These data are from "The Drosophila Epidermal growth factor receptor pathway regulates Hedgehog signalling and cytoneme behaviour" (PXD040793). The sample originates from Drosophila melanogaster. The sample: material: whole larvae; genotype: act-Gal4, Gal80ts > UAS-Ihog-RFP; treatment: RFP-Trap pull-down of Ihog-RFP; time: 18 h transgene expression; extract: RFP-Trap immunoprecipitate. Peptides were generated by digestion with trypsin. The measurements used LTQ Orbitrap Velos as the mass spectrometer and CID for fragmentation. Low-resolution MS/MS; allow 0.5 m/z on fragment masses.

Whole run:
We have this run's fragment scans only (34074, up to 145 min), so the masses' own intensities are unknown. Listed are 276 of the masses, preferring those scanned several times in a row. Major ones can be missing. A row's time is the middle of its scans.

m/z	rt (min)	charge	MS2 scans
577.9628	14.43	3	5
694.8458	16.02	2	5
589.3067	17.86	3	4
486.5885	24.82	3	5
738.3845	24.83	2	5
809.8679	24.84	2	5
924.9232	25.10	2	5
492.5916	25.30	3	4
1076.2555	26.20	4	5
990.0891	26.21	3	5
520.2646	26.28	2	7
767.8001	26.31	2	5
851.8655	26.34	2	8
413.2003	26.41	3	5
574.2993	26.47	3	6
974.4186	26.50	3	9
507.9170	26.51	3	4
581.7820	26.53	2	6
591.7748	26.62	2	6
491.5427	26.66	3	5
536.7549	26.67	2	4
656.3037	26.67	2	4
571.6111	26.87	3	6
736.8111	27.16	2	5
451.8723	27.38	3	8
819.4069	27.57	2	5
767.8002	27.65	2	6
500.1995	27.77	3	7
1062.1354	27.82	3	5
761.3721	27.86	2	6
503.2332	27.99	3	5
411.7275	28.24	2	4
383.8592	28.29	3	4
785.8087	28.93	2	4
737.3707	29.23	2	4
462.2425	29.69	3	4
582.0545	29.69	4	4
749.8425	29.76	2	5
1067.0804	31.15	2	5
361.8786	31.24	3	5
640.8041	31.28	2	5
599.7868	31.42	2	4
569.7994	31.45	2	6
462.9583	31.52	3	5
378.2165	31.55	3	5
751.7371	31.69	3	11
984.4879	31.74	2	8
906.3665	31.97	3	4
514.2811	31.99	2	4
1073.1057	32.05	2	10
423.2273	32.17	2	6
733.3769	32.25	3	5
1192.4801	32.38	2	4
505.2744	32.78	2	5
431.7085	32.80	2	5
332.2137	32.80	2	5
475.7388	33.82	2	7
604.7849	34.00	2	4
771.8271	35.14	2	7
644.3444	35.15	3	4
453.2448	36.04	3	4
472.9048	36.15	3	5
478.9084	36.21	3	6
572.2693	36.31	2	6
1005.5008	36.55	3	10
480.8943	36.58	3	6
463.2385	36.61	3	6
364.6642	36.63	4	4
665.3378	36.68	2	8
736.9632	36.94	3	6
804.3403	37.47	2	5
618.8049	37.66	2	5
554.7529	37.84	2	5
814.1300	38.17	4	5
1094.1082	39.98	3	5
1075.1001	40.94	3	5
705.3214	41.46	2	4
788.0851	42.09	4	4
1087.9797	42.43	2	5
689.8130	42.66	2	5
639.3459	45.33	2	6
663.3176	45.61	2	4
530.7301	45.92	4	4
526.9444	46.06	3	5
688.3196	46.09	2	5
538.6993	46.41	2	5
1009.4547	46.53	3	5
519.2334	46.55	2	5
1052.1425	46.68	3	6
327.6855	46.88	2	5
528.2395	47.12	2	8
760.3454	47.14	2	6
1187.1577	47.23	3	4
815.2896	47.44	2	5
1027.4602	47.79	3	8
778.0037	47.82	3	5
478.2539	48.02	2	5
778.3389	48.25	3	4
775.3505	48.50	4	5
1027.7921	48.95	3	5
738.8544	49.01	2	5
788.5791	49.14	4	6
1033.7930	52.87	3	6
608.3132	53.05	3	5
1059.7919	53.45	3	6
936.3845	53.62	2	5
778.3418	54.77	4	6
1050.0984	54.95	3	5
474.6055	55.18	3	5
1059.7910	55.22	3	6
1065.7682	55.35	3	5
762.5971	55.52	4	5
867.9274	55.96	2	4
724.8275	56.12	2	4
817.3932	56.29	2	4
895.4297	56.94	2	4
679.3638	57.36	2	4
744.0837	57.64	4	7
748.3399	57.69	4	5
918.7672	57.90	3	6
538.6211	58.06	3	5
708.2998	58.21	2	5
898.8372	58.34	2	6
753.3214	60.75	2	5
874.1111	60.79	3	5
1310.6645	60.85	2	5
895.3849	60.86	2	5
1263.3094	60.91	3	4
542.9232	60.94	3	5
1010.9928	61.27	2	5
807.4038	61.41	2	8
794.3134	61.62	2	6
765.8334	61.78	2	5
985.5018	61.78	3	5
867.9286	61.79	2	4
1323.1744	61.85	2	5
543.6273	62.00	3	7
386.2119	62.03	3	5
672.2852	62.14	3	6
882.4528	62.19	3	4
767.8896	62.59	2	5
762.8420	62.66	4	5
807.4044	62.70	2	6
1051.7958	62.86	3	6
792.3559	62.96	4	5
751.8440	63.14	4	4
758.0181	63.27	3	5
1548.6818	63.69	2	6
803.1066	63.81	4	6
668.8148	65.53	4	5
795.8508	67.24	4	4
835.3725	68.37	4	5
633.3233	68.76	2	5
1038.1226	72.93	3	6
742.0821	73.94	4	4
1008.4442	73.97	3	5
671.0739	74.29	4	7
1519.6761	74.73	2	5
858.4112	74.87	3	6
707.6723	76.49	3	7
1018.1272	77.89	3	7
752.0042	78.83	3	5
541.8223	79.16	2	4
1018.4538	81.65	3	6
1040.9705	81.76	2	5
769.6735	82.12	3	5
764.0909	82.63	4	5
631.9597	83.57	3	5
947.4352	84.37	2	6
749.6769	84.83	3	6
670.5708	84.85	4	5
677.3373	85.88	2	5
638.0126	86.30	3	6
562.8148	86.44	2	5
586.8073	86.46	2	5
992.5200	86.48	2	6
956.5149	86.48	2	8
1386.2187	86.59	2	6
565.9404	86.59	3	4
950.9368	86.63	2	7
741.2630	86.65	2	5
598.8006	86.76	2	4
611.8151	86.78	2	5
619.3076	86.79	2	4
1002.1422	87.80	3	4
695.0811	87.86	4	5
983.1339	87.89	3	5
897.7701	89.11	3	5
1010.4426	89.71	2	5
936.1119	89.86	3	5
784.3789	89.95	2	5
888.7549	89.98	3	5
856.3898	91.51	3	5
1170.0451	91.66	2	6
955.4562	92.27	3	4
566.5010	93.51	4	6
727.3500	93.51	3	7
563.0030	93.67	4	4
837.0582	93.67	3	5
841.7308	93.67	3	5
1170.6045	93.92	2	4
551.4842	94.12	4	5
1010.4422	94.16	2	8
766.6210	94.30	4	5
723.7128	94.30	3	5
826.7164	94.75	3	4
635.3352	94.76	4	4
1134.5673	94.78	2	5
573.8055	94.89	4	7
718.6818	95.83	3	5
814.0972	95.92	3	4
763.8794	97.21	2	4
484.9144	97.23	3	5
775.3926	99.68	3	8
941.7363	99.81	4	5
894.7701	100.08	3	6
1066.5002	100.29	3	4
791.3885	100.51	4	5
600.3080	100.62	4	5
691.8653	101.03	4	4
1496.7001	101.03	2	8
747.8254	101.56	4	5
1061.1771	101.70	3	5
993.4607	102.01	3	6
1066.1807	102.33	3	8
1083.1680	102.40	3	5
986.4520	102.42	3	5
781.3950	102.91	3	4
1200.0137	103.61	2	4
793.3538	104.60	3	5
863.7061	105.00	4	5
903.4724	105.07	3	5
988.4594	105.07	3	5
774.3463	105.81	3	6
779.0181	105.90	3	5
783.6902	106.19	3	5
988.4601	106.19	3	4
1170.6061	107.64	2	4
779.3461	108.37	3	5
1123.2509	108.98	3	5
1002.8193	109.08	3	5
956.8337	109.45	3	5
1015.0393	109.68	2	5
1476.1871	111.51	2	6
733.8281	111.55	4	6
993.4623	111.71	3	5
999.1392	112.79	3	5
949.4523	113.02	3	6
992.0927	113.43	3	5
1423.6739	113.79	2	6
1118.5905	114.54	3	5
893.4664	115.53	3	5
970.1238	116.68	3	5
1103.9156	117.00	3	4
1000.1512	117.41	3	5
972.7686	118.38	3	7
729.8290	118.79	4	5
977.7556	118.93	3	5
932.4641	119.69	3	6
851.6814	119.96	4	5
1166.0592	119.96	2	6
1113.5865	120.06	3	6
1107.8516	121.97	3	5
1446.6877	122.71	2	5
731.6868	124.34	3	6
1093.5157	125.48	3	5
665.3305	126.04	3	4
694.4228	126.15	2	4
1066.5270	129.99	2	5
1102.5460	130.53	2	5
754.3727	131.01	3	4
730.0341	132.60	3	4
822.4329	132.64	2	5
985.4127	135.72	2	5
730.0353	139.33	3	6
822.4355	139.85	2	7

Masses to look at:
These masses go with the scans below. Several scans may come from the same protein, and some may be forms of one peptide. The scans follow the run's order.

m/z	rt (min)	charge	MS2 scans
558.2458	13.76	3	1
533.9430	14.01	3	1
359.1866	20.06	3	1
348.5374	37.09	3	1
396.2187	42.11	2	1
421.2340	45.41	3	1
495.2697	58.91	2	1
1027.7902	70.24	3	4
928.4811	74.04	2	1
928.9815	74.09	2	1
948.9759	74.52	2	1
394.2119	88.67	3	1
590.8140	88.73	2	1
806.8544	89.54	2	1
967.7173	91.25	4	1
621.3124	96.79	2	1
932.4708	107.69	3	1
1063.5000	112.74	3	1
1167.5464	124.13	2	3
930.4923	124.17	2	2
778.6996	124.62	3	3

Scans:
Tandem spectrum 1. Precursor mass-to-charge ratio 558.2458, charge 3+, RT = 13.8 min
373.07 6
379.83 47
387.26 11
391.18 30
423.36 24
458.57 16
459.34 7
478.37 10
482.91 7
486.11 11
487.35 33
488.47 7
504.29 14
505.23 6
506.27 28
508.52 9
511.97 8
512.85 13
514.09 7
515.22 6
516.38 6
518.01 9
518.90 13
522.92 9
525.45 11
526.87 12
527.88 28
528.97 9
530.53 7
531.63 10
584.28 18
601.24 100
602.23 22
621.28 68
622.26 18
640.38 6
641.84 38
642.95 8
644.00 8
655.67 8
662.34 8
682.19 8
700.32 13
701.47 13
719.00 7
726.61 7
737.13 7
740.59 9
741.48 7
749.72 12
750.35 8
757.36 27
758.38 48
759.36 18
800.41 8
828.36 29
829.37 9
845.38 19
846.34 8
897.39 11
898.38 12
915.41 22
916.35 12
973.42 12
Candidate sequences:
  RDDVDVGASHDDSER: very strong, 99%
Source protein: Spectrin beta chain (beta-Spec, Q00963)
Matched peaks: 387.26 [b3]; 391.18 [y3]; 423.36 [y7^2]; 458.57 [y8^2 or b9^2]; 487.35 [y9^2]; 506.27 [y4]; 526.87 [b10^2]; 584.28 [b11^2 or b5-NH3]; 601.24 [b5]; 602.23 [b5 isotope]; 621.28 [y5]; 622.26 [y5 isotope]; 641.84 [b12^2]; 700.32 [b6]; 701.47 [y13^2]; 749.72 [b14^2 or y14-H2O^2]; 757.36 [b7]; 758.38 [y6]; 759.36 [y6 isotope]; 828.36 [b8]; 829.37 [b8 isotope]; 845.38 [y7]; 846.34 [y7 isotope]; 897.39 [b9-H2O]; 898.38 [y8-H2O or b9-NH3]; 915.41 [b9]; 973.42 [y9]

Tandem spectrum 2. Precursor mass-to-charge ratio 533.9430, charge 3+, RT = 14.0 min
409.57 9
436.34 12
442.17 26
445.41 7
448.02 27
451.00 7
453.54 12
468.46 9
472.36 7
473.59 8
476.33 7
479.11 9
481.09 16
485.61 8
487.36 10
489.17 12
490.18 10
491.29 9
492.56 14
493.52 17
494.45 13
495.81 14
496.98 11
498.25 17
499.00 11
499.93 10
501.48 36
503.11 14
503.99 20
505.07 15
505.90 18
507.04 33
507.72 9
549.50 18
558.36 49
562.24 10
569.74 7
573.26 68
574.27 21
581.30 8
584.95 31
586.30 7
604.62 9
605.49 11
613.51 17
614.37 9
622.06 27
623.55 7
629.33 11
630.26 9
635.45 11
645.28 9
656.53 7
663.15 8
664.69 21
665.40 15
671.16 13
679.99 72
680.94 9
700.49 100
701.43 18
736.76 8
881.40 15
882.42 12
Candidate sequences:
  QLDQNTQAKPTAER: very strong, 99%
Source protein: Transcription factor BTF3 (uncNacbeta, Q9VPR2)
Matched peaks: 451.00 [y8^2]; 476.33 [y4]; 501.48 [y9^2]; 558.36 [y10^2]; 573.26 [y5]; 574.27 [y5 isotope]; 581.30 [b5-H2O]; 613.51 [b11^2 or y11-H2O^2]; 679.99 [y12^2]; 700.49 [b6]; 736.76 [y13^2]

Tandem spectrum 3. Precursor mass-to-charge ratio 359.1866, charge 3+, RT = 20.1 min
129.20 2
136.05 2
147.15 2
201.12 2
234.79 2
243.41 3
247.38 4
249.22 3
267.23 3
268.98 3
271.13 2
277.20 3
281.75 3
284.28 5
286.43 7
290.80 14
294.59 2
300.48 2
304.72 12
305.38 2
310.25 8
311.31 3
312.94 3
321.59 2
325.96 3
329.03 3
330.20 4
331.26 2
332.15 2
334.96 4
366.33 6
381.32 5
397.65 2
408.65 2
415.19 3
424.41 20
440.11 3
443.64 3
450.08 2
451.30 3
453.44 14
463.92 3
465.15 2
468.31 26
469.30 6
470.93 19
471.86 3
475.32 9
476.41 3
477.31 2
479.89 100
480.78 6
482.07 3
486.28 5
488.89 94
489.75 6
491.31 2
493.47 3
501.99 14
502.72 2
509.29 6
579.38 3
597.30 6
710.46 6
Candidate sequences:
  VEHLESAYK: very strong, 99%
Source protein: Eukaryotic translation initiation factor 3 subunit E (eIF3e, O77410)
Matched peaks: 129.20 [y1-H2O]; 136.05 [imm Y]; 147.15 [y1]; 304.72 [b5^2]; 310.25 [y2]; 366.33 [b3]; 381.32 [y3]; 424.41 [y7^2]; 468.31 [y4]; 469.30 [y4 isotope]; 479.89 [y8-H2O^2]; 488.89 [y8^2]; 597.30 [y5]; 710.46 [y6]

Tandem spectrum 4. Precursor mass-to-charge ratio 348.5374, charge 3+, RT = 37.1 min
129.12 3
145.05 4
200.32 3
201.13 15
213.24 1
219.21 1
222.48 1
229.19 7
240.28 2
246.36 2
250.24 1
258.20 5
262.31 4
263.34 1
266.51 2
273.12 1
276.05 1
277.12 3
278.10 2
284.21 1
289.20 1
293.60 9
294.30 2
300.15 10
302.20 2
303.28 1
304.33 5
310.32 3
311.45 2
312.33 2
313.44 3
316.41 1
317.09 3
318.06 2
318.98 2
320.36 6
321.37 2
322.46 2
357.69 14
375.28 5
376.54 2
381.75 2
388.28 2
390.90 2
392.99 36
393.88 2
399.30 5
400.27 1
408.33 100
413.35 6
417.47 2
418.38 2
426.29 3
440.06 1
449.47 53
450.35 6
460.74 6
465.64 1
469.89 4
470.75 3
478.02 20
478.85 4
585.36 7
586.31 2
Candidate sequences:
  DLTQAALRR: very strong, 98%
Source protein: Large ribosomal subunit protein eL28 (RpL28, Q9VZS5)
Matched peaks: 201.13 [a2]; 229.19 [b2]; 258.20 [y4^2]; 293.60 [y5^2]; 302.20 [a3]; 357.69 [y6^2 or b7^2]; 408.33 [y7^2]

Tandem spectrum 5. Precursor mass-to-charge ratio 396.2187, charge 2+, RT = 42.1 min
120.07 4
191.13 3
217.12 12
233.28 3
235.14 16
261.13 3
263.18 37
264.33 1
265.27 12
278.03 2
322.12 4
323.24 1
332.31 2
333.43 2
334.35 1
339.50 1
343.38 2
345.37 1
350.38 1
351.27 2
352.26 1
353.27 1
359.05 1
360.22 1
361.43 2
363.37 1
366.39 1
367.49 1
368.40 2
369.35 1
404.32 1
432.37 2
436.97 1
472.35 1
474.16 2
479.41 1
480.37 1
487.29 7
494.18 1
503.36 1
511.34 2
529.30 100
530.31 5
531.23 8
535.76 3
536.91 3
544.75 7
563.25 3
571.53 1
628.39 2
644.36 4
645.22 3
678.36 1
Candidate sequences:
  FDPSVVK: moderate, 80%
Source protein: Short/branched chain specific acyl-CoA dehydrogenase, mitochondrial (GH07925p, Q9VVU1), if the peptide is right
Matched peaks: 217.12 [y4^2]; 235.14 [a2]; 263.18 [b2]; 265.27 [y5^2]; 511.34 [y5-H2O]; 529.30 [y5]; 530.31 [y5 isotope]; 644.36 [y6]

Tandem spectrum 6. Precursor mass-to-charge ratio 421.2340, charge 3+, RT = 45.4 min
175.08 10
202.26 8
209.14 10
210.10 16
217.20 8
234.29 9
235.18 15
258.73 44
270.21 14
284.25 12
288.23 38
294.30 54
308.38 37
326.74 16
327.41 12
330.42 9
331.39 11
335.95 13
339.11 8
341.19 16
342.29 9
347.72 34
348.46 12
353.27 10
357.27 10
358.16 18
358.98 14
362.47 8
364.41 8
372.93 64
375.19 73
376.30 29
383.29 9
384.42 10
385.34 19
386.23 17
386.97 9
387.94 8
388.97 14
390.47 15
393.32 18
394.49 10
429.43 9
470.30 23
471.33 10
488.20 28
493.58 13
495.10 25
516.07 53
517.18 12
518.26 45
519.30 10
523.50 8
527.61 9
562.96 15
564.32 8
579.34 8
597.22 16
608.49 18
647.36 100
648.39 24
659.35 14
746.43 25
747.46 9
Candidate sequences:
  HAGHLVEIMVR: very strong, 99%
Source protein: Carboxypeptidase (anon-WO02059370.13, Q9VDT5)
Matched peaks: 175.08 [y1]; 202.26 [b4^2]; 209.14 [b2]; 258.73 [b5^2]; 308.38 [b6^2]; 372.93 [b7^2]; 429.43 [b8^2]; 516.07 [b5]; 517.18 [b5 isotope]; 518.26 [y4]; 519.30 [y4 isotope]; 527.61 [y9^2]; 562.96 [y10^2]; 647.36 [y5]; 648.39 [y5 isotope]; 746.43 [y6]; 747.46 [y6 isotope]

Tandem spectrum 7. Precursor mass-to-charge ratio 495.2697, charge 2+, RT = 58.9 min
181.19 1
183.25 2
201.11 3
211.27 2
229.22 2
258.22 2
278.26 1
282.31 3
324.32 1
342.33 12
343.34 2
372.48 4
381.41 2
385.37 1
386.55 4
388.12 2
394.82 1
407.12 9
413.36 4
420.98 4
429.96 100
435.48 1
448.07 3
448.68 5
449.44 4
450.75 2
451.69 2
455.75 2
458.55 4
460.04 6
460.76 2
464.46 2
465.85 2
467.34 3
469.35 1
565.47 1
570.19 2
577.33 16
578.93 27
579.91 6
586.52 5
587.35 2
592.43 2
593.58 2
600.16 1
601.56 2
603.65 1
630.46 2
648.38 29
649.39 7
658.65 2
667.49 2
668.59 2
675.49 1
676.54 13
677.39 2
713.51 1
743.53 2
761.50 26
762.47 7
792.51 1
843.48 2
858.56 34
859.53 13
Candidate sequences:
  MPLATSLEK: very strong, 99%
Source protein: Coactosin-like protein (CG6891, Q8MQZ6)
Matched peaks: 201.11 [a2]; 258.22 [y2-H2O]; 342.33 [b3]; 381.41 [y7^2]; 413.36 [b4]; 429.96 [y8^2]; 577.33 [y5]; 648.38 [y6]; 649.39 [y6 isotope]; 761.50 [y7]; 762.47 [y7 isotope]; 858.56 [y8]; 859.53 [y8 isotope]

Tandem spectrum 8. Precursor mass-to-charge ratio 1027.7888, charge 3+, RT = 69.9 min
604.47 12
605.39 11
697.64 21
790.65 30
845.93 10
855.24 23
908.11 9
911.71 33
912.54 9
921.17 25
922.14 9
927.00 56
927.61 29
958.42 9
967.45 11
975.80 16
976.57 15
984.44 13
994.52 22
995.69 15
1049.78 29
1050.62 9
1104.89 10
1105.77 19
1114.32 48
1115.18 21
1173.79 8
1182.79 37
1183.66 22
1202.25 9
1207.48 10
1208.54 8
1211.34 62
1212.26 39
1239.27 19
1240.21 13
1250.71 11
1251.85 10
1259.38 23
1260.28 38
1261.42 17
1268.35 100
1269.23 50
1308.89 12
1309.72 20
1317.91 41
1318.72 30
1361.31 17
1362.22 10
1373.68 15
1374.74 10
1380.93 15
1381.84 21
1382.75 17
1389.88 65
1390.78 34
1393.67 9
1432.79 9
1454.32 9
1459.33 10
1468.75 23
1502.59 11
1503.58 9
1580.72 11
Candidate sequences: unidentified

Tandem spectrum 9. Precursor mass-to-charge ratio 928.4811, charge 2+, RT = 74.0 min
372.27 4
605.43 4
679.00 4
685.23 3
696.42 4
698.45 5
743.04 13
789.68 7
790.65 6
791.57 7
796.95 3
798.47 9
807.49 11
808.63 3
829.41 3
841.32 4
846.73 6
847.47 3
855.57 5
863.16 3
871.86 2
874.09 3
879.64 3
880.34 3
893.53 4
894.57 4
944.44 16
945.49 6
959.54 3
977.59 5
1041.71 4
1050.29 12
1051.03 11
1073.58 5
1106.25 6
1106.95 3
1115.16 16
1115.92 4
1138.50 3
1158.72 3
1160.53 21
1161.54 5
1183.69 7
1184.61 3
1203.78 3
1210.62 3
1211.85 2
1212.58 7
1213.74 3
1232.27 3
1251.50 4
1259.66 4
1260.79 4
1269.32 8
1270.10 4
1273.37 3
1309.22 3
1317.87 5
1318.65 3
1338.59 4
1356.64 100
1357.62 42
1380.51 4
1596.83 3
Candidate sequences:
  IEEKPVSEPEIESEIK: very strong, 99%
Source protein: Salivary glue protein Sgs-5 (Sgs5, P07701)
Matched peaks: 605.43 [y5]; 696.42 [b6]; 743.04 [y13^2]; 798.47 [y14-H2O^2]; 807.49 [y14^2]; 829.41 [y7-H2O]; 847.47 [y7]; 871.86 [y15^2]; 944.44 [y8]; 945.49 [y8 isotope]; 1073.58 [y9]; 1138.50 [b10]; 1160.53 [y10]; 1161.54 [y10 isotope]; 1251.50 [b11]; 1259.66 [y11]; 1338.59 [y12-H2O]; 1356.64 [y12]; 1357.62 [y12 isotope]; 1380.51 [b12]

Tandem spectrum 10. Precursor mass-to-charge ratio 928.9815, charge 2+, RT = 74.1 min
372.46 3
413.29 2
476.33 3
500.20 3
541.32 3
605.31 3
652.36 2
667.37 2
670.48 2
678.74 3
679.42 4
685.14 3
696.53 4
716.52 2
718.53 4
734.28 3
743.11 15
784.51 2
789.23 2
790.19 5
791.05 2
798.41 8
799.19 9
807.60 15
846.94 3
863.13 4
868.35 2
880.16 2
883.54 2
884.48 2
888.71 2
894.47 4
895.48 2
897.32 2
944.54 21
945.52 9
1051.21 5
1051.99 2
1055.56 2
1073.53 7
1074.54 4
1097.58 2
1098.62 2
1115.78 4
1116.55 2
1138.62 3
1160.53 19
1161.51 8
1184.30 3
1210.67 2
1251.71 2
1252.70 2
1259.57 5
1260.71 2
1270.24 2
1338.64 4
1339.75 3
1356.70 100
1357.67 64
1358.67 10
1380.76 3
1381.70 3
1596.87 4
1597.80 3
Candidate sequences:
  IEEKPVSEPEIESEIK at M+1: very strong, 99%
Source protein: Salivary glue protein Sgs-5 (Sgs5, P07701)
Matched peaks: 476.33 [y4]; 500.20 [b4]; 605.31 [y5]; 679.42 [b6-NH3]; 696.53 [b6]; 718.53 [y6]; 743.11 [y13^2]; 807.60 [y14^2]; 884.48 [a8]; 894.47 [b8-H2O]; 944.54 [y8]; 945.52 [y8 isotope]; 1055.56 [y9-H2O]; 1073.53 [y9]; 1074.54 [y9 isotope]; 1138.62 [b10]; 1160.53 [y10]; 1161.51 [y10 isotope]; 1251.71 [b11]; 1259.57 [y11]; 1260.71 [y11 isotope]; 1338.64 [y12-H2O]; 1356.70 [y12]; 1357.67 [y12 isotope]; 1380.76 [b12]

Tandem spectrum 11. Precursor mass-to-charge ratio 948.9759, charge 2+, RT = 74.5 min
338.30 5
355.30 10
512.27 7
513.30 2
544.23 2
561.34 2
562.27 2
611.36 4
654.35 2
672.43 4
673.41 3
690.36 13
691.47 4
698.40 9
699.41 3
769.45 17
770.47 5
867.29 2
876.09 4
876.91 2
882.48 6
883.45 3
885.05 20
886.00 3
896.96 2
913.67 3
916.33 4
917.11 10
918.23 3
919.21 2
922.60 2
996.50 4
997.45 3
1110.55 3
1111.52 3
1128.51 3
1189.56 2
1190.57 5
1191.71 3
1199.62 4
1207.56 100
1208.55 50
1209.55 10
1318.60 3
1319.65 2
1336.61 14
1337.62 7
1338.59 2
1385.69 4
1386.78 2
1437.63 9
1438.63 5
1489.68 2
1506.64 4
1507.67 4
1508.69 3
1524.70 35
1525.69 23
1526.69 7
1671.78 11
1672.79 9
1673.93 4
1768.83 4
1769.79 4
Candidate sequences:
  KPFSTEPNNLASVSSYR: very strong, 99%
Source protein: Large ribosomal subunit protein eL28 (RpL28, Q9VZS5)
Matched peaks: 338.30 [y2]; 355.30 [b3-H2O]; 512.27 [y4]; 513.30 [y4 isotope]; 544.23 [b5-NH3]; 561.34 [b5]; 611.36 [y5]; 672.43 [b6-H2O]; 690.36 [b6]; 691.47 [b6 isotope]; 698.40 [y6]; 699.41 [y6 isotope]; 769.45 [y7 or b7-H2O]; 882.48 [y8]; 885.05 [y16^2]; 996.50 [y9]; 1111.52 [b10-NH3]; 1128.51 [b10]; 1189.56 [y11-H2O]; 1190.57 [y11-NH3]; 1191.71 [y11-NH3 isotope]; 1199.62 [b11]; 1207.56 [y11]; 1208.55 [y11 isotope]; 1318.60 [y12-H2O]; 1336.61 [y12]; 1337.62 [y12 isotope]; 1385.69 [b13]; 1386.78 [b13 isotope]; 1437.63 [y13]; 1438.63 [y13 isotope]; 1506.64 [y14-H2O]; 1507.67 [y14-NH3]; 1508.69 [y14-NH3 isotope]; 1524.70 [y14]; 1525.69 [y14 isotope]; 1671.78 [y15]; 1672.79 [y15 isotope]; 1768.83 [y16]; 1769.79 [y16 isotope]

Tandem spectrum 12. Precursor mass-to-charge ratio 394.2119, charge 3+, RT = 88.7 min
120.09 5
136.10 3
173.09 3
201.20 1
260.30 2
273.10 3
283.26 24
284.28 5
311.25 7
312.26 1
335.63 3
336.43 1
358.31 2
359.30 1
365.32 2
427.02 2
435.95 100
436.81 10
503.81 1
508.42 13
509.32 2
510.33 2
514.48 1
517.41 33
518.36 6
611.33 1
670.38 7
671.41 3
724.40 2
Candidate sequences:
  FYSLC(+57.02)HLLK: very strong, 99%
Source protein: Salivary glue protein Sgs-5 (Sgs5, P07701)
Matched peaks: 136.10 [imm Y]; 260.30 [y2]; 283.26 [a2]; 311.25 [b2]; 335.63 [y5^2]; 427.02 [y7-H2O^2]; 435.95 [y7^2]; 508.42 [y8-H2O^2]; 517.41 [y8^2]; 670.38 [y5]; 671.41 [b5]

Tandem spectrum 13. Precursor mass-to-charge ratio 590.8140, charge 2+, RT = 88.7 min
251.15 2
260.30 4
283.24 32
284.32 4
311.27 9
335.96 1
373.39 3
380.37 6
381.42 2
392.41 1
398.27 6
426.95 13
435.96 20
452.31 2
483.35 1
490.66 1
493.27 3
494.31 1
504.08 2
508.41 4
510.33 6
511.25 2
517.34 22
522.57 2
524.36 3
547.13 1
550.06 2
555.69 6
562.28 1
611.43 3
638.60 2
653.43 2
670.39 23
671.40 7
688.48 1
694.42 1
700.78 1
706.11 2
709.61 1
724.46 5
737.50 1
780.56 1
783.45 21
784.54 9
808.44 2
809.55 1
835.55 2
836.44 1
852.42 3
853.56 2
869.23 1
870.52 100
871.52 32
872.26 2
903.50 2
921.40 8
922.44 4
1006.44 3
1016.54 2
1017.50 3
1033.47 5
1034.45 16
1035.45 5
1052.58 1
The same neutral mass as scan 12, in a different charge state and at about the same time. Shared peaks include scan 12's b2, y2, y5, y7^2 and y8^2.
Candidate sequences:
  FYSLC(+57.02)HLLK: very strong, 99%
Source protein: Salivary glue protein Sgs-5 (Sgs5, P07701)
Matched peaks: 260.30 [y2]; 283.24 [a2]; 311.27 [b2]; 373.39 [y3]; 380.37 [b3-H2O]; 381.42 [b3-H2O isotope]; 398.27 [b3]; 426.95 [y7-H2O^2]; 435.96 [y7^2]; 510.33 [y4]; 517.34 [y8^2]; 670.39 [y5]; 783.45 [y6]; 784.54 [y6 isotope]; 808.44 [b6]; 809.55 [b6 isotope]; 852.42 [y7-H2O]; 870.52 [y7]; 871.52 [y7 isotope]; 921.40 [b7]; 922.44 [b7 isotope]; 1006.44 [a8]; 1033.47 [y8]; 1034.45 [b8]; 1035.45 [b8 isotope]

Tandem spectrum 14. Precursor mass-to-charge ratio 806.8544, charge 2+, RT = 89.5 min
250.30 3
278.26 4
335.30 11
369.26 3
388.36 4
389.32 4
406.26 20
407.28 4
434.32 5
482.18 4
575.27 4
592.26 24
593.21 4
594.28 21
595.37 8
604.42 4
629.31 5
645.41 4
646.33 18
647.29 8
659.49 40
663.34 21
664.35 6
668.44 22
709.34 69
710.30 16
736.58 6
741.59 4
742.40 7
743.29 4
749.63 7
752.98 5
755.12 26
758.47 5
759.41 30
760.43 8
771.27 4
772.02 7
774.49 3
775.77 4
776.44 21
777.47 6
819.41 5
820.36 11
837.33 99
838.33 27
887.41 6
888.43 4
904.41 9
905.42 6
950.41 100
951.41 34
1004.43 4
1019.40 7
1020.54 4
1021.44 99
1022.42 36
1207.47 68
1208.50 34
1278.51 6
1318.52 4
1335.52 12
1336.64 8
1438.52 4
Candidate sequences:
  NYQWALQDC(+57.02)VC(+57.02)R: very strong, 99%
Source protein: Salivary glue protein Sgs-5 (Sgs5, P07701)
Matched peaks: 278.26 [b2]; 335.30 [y2]; 406.26 [b3]; 407.28 [b3 isotope]; 434.32 [y3]; 575.27 [b4-NH3]; 592.26 [b4]; 593.21 [b4 isotope]; 594.28 [y4]; 595.37 [y4 isotope]; 604.42 [y9^2]; 645.41 [b5-H2O]; 646.33 [b5-NH3]; 647.29 [b5-NH3 isotope]; 659.49 [y10-H2O^2]; 663.34 [b5]; 664.35 [b5 isotope]; 668.44 [y10^2]; 709.34 [y5]; 710.30 [y5 isotope]; 758.47 [b6-H2O]; 776.44 [b6]; 777.47 [b6 isotope]; 819.41 [y6-H2O]; 820.36 [y6-NH3]; 837.33 [y6]; 838.33 [y6 isotope]; 887.41 [b7-NH3]; 888.43 [b7-NH3 isotope]; 904.41 [b7]; 905.42 [b7 isotope]; 950.41 [y7]; 951.41 [y7 isotope]; 1004.43 [y8-NH3]; 1019.40 [b8]; 1020.54 [b8 isotope]; 1021.44 [y8]; 1022.42 [y8 isotope]; 1207.47 [y9]; 1208.50 [y9 isotope]; 1278.51 [b10]; 1318.52 [y10-NH3]; 1335.52 [y10]; 1336.64 [y10 isotope]; 1438.52 [b11]

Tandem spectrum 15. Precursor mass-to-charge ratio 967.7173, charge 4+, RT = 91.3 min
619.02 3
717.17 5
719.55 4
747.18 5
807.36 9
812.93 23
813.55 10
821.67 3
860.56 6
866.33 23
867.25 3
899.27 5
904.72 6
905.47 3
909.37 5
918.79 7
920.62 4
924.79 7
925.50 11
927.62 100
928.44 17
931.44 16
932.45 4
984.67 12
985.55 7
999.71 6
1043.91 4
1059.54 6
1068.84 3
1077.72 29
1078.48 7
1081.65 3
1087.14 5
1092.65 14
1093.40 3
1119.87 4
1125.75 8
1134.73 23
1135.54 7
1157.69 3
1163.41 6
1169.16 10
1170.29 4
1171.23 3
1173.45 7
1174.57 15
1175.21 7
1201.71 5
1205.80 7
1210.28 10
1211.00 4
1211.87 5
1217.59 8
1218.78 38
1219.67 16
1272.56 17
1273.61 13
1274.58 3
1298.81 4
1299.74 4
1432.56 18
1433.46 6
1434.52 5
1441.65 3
Candidate sequences:
  AFQFVEQHGEVC(+57.02)PANWNPNSNPATIKPDVEESKK: very strong, 99%
Source protein: Thioredoxin-dependent peroxide reductase, mitochondrial (Prx3, Q9VEJ0)
Matched peaks: 812.93 [y22^3]; 866.33 [y23^3]; 927.62 [y17^2]; 931.44 [y8]; 932.45 [y8 isotope]; 984.67 [y18^2]; 1059.54 [y9]; 1077.72 [y19^2]; 1092.65 [y29^3]; 1134.73 [y20^2]; 1173.45 [b10]; 1174.57 [y31^3]; 1217.59 [y32^3]; 1218.78 [y22^2]; 1272.56 [b11]; 1432.56 [b12]; 1433.46 [b12 isotope]

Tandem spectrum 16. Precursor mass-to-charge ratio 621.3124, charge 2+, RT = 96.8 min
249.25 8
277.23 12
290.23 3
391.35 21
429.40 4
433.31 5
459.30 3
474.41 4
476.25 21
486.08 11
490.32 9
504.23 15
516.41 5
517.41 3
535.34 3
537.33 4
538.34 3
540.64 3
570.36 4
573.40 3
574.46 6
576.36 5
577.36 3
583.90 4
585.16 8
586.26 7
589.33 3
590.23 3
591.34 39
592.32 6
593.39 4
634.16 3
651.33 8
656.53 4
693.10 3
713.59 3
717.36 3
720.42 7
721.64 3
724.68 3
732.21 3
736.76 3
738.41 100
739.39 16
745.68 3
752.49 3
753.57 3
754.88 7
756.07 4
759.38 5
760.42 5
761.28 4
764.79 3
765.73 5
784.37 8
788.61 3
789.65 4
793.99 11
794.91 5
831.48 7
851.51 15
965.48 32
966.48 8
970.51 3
Candidate sequences:
  FENIFTTVDR: very strong, 99%
Source protein: Adenosine deaminase (Adgf-D, Q9VFS1)
Matched peaks: 249.25 [a2]; 277.23 [b2]; 290.23 [y2]; 391.35 [b3]; 476.25 [a4]; 490.32 [y4]; 504.23 [b4]; 573.40 [y5-H2O]; 591.34 [y5]; 592.32 [y5 isotope]; 651.33 [b5]; 720.42 [y6-H2O]; 738.41 [y6]; 739.39 [y6 isotope]; 752.49 [b6]; 851.51 [y7]; 965.48 [y8]; 966.48 [y8 isotope]

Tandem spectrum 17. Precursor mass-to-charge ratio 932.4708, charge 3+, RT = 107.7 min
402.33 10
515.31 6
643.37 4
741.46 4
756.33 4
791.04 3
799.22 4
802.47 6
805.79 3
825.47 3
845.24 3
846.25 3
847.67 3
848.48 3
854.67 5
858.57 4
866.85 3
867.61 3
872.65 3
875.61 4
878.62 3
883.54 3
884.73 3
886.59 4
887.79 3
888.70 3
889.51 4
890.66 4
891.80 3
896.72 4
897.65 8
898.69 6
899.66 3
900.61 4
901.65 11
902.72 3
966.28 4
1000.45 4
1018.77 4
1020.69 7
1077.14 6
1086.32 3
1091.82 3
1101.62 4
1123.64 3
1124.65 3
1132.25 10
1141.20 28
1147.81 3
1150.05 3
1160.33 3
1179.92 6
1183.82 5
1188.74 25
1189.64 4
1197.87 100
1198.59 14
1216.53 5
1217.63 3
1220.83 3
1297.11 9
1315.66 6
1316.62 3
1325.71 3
Candidate sequences:
  GLSEHTVEIASDQIVDTDELQIPTGK: strong, 90%
Source protein: Galactose mutarotase (CG32444-RA, B5RJN5)
Matched peaks: 402.33 [y4]; 515.31 [y5]; 643.37 [y6]; 756.33 [y7]; 1000.45 [y9]; 1101.62 [y10]; 1124.65 [b11]; 1132.25 [b21-H2O^2]; 1141.20 [b21^2]; 1188.74 [b22-H2O^2]; 1197.87 [b22^2]; 1198.59 [y11-H2O]; 1216.53 [y11]; 1217.63 [y11 isotope]; 1297.11 [b24^2]; 1315.66 [y12]; 1316.62 [y12 isotope]

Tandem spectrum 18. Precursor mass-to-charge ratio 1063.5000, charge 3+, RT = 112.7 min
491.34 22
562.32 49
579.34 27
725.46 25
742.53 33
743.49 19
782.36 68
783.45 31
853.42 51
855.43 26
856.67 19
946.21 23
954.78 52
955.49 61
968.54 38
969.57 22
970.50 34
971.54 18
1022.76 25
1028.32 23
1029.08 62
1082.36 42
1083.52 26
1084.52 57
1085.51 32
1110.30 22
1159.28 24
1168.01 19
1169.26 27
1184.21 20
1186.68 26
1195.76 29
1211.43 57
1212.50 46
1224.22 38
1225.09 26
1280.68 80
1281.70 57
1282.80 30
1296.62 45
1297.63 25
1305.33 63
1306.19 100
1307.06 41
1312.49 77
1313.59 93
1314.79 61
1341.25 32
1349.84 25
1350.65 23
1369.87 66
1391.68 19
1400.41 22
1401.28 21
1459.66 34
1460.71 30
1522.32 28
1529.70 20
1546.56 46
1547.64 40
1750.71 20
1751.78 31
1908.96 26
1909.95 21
Candidate sequences:
  THNLIYIDNPVGTGFSFTENDAGYATNEK: very strong, 99%
Source protein: Carboxypeptidase (anon-WO02059370.13, Q9VDT5)
Matched peaks: 491.34 [y4]; 562.32 [y5]; 579.34 [b5]; 725.46 [y6 or b6-NH3]; 782.36 [y7]; 783.45 [y7 isotope]; 853.42 [y8]; 855.43 [b7]; 954.78 [y18^2]; 968.54 [y9]; 969.57 [y9 isotope]; 970.50 [b8]; 971.54 [b8 isotope]; 1082.36 [y10]; 1083.52 [y10 isotope]; 1084.52 [b9]; 1085.51 [b9 isotope]; 1110.30 [y21^2]; 1168.01 [y22^2]; 1211.43 [y11]; 1212.50 [y11 isotope]; 1224.22 [y23^2]; 1280.68 [b11]; 1281.70 [b11 isotope]; 1305.33 [y24^2 or b24-H2O^2]; 1312.49 [y12]; 1349.84 [b25^2]; 1400.41 [b26^2]; 1459.66 [y13]; 1460.71 [y13 isotope]; 1546.56 [y14]; 1547.64 [y14 isotope]; 1750.71 [y16]; 1908.96 [y18]; 1909.95 [y18 isotope]

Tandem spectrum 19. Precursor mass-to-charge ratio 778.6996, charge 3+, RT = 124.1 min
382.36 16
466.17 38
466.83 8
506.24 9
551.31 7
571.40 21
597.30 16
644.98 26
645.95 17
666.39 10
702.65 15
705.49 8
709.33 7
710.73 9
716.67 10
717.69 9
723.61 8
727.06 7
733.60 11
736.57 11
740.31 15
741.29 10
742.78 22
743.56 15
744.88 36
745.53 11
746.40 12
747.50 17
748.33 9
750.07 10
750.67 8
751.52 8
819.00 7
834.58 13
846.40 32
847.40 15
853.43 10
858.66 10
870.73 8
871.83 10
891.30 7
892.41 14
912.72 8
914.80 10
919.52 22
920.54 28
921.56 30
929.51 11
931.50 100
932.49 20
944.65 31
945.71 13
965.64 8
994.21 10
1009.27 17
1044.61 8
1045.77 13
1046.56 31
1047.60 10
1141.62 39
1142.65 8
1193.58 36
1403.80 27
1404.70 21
Candidate sequences:
  C(+57.02)SVGFPVVAEFPIPAPC(+57.02)GC(+57.02)NR: very strong, 99%
Source protein: Salivary glue protein Sgs-5 (Sgs5, P07701)
Matched peaks: 382.36 [y6^2]; 466.17 [y8^2]; 506.24 [y4]; 551.31 [b5]; 571.40 [y10^2]; 597.30 [b11^2]; 644.98 [y11^2]; 666.39 [y5]; 702.65 [b13^2]; 709.33 [y12^2]; 744.88 [y13^2]; 746.40 [y6-NH3]; 747.50 [b7]; 748.33 [b7 isotope]; 846.40 [b8]; 847.40 [b8 isotope]; 892.41 [y16^2]; 931.50 [y8]; 932.49 [y8 isotope]; 1046.56 [b10]; 1047.60 [b10 isotope]; 1141.62 [y10]; 1142.65 [y10 isotope]; 1193.58 [b11]; 1403.80 [b13]; 1404.70 [b13 isotope]

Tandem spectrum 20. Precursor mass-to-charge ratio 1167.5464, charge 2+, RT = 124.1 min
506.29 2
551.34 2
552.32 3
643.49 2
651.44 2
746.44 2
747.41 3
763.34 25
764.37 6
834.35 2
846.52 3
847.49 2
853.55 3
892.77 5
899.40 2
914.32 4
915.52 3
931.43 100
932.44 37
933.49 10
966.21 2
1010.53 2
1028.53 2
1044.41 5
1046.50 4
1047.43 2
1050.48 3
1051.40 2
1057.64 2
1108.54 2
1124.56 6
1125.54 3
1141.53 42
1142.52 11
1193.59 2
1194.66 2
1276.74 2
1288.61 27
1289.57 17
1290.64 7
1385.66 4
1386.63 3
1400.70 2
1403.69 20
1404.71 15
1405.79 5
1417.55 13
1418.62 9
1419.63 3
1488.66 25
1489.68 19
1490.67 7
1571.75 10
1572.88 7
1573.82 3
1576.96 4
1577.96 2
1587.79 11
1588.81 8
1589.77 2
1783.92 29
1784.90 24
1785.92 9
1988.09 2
The same neutral mass as scan 19, in a different charge state and at about the same time. The peaks in common include that scan's b7, b8, b10, b11, b13, y4, y8 and y10.
Candidate sequences:
  C(+57.02)SVGFPVVAEFPIPAPC(+57.02)GC(+57.02)NR: very strong, 99%
Source protein: Salivary glue protein Sgs-5 (Sgs5, P07701)
Matched peaks: 506.29 [y4]; 551.34 [b5]; 746.44 [y6-NH3]; 747.41 [b7]; 763.34 [y6]; 764.37 [y6 isotope]; 834.35 [y7]; 846.52 [b8]; 899.40 [b9-H2O]; 914.32 [y8-NH3]; 915.52 [y8-NH3 isotope]; 931.43 [y8]; 932.44 [y8 isotope]; 966.21 [y17^2]; 1028.53 [b10-H2O]; 1044.41 [y9]; 1046.50 [b10]; 1047.43 [b10 isotope]; 1124.56 [y10-NH3]; 1125.54 [y10-NH3 isotope]; 1141.53 [y10]; 1142.52 [y10 isotope]; 1193.59 [b11]; 1288.61 [y11]; 1289.57 [y11 isotope]; 1290.64 [b12]; 1385.66 [b13-H2O]; 1386.63 [b13-H2O isotope]; 1403.69 [b13]; 1404.71 [b13 isotope]; 1417.55 [y12]; 1418.62 [y12 isotope]; 1488.66 [y13]; 1489.68 [y13 isotope]; 1571.75 [b15]; 1572.88 [b15 isotope]; 1587.79 [y14]; 1588.81 [y14 isotope]; 1783.92 [y16]; 1784.90 [y16 isotope]; 1988.09 [y18]

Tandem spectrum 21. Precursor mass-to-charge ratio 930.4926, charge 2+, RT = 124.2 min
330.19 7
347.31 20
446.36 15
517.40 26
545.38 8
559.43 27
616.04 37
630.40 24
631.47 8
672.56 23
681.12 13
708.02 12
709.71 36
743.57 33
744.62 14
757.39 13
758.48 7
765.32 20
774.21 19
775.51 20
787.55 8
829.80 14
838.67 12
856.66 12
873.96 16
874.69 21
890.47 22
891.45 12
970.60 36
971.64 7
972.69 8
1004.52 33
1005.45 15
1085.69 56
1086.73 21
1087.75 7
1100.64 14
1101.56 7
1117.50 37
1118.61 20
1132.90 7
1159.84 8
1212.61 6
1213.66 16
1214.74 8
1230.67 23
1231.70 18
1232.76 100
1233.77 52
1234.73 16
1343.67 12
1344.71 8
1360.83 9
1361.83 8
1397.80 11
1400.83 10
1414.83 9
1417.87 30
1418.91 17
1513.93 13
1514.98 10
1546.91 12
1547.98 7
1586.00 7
Candidate sequences:
  (+42.01)-AAEEGKFDNILLAVAEK: very strong, 99%
Source protein: Nuclear migration protein nudC (nudC, Q9VVA6)
Matched peaks: 330.19 [y3-NH3]; 347.31 [y3]; 446.36 [y4]; 517.40 [y5]; 559.43 [b10^2]; 616.04 [b11^2]; 630.40 [y6]; 631.47 [y6 isotope]; 681.12 [y12^2]; 708.02 [b13^2]; 709.71 [y13^2]; 743.57 [y7]; 744.62 [y7 isotope]; 757.39 [b7-H2O]; 774.21 [y14^2]; 775.51 [b7]; 838.67 [y15^2 or y8-H2O]; 856.66 [y8]; 873.96 [y16^2]; 890.47 [b8]; 891.45 [b8 isotope]; 970.60 [y9]; 971.64 [y9 isotope]; 1004.52 [b9]; 1005.45 [b9 isotope]; 1085.69 [y10]; 1086.73 [y10 isotope]; 1100.64 [b10-NH3]; 1101.56 [b10-NH3 isotope]; 1117.50 [b10]; 1118.61 [b10 isotope]; 1212.61 [b11-H2O]; 1213.66 [b11-NH3]; 1230.67 [b11]; 1231.70 [b11 isotope]; 1232.76 [y11]; 1233.77 [y11 isotope]; 1343.67 [b12]; 1344.71 [b12 isotope]; 1360.83 [y12]; 1361.83 [y12 isotope]; 1397.80 [b13-NH3]; 1400.83 [y13-NH3]; 1414.83 [b13]; 1417.87 [y13]; 1418.91 [y13 isotope]; 1513.93 [b14]; 1514.98 [b14 isotope]; 1546.91 [y14]; 1547.98 [y14 isotope]

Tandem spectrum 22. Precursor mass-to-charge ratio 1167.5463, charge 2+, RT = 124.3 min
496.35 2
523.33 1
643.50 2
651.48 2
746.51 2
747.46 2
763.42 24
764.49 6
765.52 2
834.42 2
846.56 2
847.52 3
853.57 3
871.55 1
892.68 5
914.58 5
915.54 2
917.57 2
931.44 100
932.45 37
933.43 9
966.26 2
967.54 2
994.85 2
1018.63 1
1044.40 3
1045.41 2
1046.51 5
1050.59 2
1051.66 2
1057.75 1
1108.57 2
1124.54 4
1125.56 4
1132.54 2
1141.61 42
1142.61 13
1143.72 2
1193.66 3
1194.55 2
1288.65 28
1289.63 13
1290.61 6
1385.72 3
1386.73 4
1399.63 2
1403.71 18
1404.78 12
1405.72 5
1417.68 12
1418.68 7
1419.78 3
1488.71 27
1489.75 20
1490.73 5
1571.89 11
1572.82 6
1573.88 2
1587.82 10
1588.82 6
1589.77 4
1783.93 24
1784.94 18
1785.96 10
Same precursor as scan 20 and at about the same time. The peaks in common include that scan's y7, y8, y10, y11, y12, y13, y14 and y16.
Candidate sequences:
  C(+57.02)SVGFPVVAEFPIPAPC(+57.02)GC(+57.02)NR: very strong, 99%
Source protein: Salivary glue protein Sgs-5 (Sgs5, P07701)
Matched peaks: 763.42 [y6]; 764.49 [y6 isotope]; 834.42 [y7]; 846.56 [b8]; 892.68 [y16^2]; 931.44 [y8]; 932.45 [y8 isotope]; 1046.51 [b10]; 1124.54 [y10-NH3]; 1125.56 [y10-NH3 isotope]; 1141.61 [y10]; 1142.61 [y10 isotope]; 1193.66 [b11]; 1194.55 [b11 isotope]; 1288.65 [y11]; 1289.63 [y11 isotope]; 1385.72 [b13-H2O]; 1386.73 [b13-NH3]; 1399.63 [y12-H2O]; 1403.71 [b13]; 1404.78 [b13 isotope]; 1417.68 [y12]; 1418.68 [y12 isotope]; 1488.71 [y13]; 1489.75 [y13 isotope]; 1571.89 [b15]; 1572.82 [b15 isotope]; 1587.82 [y14]; 1588.82 [y14 isotope]; 1783.93 [y16]; 1784.94 [y16 isotope]

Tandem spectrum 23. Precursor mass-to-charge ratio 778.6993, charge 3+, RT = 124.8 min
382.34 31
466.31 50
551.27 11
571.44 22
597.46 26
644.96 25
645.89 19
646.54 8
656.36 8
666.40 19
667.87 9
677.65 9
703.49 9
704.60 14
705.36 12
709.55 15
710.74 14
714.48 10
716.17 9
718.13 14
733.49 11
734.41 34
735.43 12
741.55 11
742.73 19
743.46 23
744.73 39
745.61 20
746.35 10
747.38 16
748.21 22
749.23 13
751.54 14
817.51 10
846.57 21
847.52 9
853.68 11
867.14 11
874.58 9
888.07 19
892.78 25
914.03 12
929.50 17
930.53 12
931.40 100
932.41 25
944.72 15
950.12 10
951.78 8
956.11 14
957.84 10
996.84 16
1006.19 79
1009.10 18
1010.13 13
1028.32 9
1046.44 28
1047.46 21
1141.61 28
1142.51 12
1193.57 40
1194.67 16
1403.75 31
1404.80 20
The same precursor as scan 19. Recurring here: scan 19's y8, y8^2, y10, y10^2, y11^2, y12^2, y13^2 and y16^2.
Candidate sequences:
  C(+57.02)SVGFPVVAEFPIPAPC(+57.02)GC(+57.02)NR: strong, 90%
Source protein: Salivary glue protein Sgs-5 (Sgs5, P07701)
Matched peaks: 382.34 [y6^2]; 466.31 [y8^2]; 551.27 [b5]; 571.44 [y10^2]; 597.46 [b11^2]; 644.96 [y11^2]; 666.40 [y5]; 709.55 [y12^2]; 744.73 [y13^2]; 746.35 [y6-NH3]; 747.38 [b7]; 846.57 [b8]; 847.52 [b8 isotope]; 892.78 [y16^2]; 931.40 [y8]; 932.41 [y8 isotope]; 1046.44 [b10]; 1047.46 [b10 isotope]; 1141.61 [y10]; 1142.51 [y10 isotope]; 1193.57 [b11]; 1194.67 [b11 isotope]; 1403.75 [b13]; 1404.80 [b13 isotope]

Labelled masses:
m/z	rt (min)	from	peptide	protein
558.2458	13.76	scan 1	RDDVDVGASHDDSER	beta-Spec
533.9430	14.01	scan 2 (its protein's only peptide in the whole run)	QLDQNTQAKPTAER	uncNacbeta (rests on one peptide)
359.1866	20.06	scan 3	VEHLESAYK	eIF3e
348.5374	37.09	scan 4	DLTQAALRR	RpL28
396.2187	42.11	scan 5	FDPSVVK (uncertain)	Short/branched chain specific acyl-CoA dehydrogenase, mitochondrial (Q9VVU1), if the peptide is right
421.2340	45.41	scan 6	HAGHLVEIMVR	Carboxypeptidase (Q9VDT5)
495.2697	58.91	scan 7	MPLATSLEK	Coactosin-like protein (Q8MQZ6)
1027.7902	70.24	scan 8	unknown	-
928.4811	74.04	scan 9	IEEKPVSEPEIESEIK	Sgs5
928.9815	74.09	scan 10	IEEKPVSEPEIESEIK at M+1	Sgs5
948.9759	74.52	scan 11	KPFSTEPNNLASVSSYR	RpL28
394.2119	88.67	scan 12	FYSLC(+57.02)HLLK	Sgs5
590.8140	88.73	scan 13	FYSLC(+57.02)HLLK	Sgs5
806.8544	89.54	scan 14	NYQWALQDC(+57.02)VC(+57.02)R	Sgs5
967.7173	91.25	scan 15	AFQFVEQHGEVC(+57.02)PANWNPNSNPATIKPDVEESKK	Prx3
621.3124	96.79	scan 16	FENIFTTVDR	Adgf-D
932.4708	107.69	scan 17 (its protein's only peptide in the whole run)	GLSEHTVEIASDQIVDTDELQIPTGK	Galactose mutarotase (B5RJN5) (rests on one peptide)
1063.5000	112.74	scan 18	THNLIYIDNPVGTGFSFTENDAGYATNEK	Carboxypeptidase (Q9VDT5)
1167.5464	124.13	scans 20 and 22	C(+57.02)SVGFPVVAEFPIPAPC(+57.02)GC(+57.02)NR	Sgs5
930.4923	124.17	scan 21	(+42.01)-AAEEGKFDNILLAVAEK	nudC
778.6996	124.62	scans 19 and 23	C(+57.02)SVGFPVVAEFPIPAPC(+57.02)GC(+57.02)NR	Sgs5

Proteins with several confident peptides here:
- Scans 4 and 11: 2 peptides of Large ribosomal subunit protein eL28 (RpL28, Q9VZS5). These scans cover residues 27-43 and 109-117 of its 144 residues.
- Scans 6 and 18: 2 peptides of Carboxypeptidase (anon-WO02059370.13, Q9VDT5). These scans cover residues 158-186 and 446-456 of its 482 residues.
- Scans 9, 10, 12, 13, 14, 19, 20, 22 and 23: 4 peptides of Salivary glue protein Sgs-5 (Sgs5, P07701). These scans cover residues 27-42, 57-68, 107-127 and 137-145 of its 163 residues.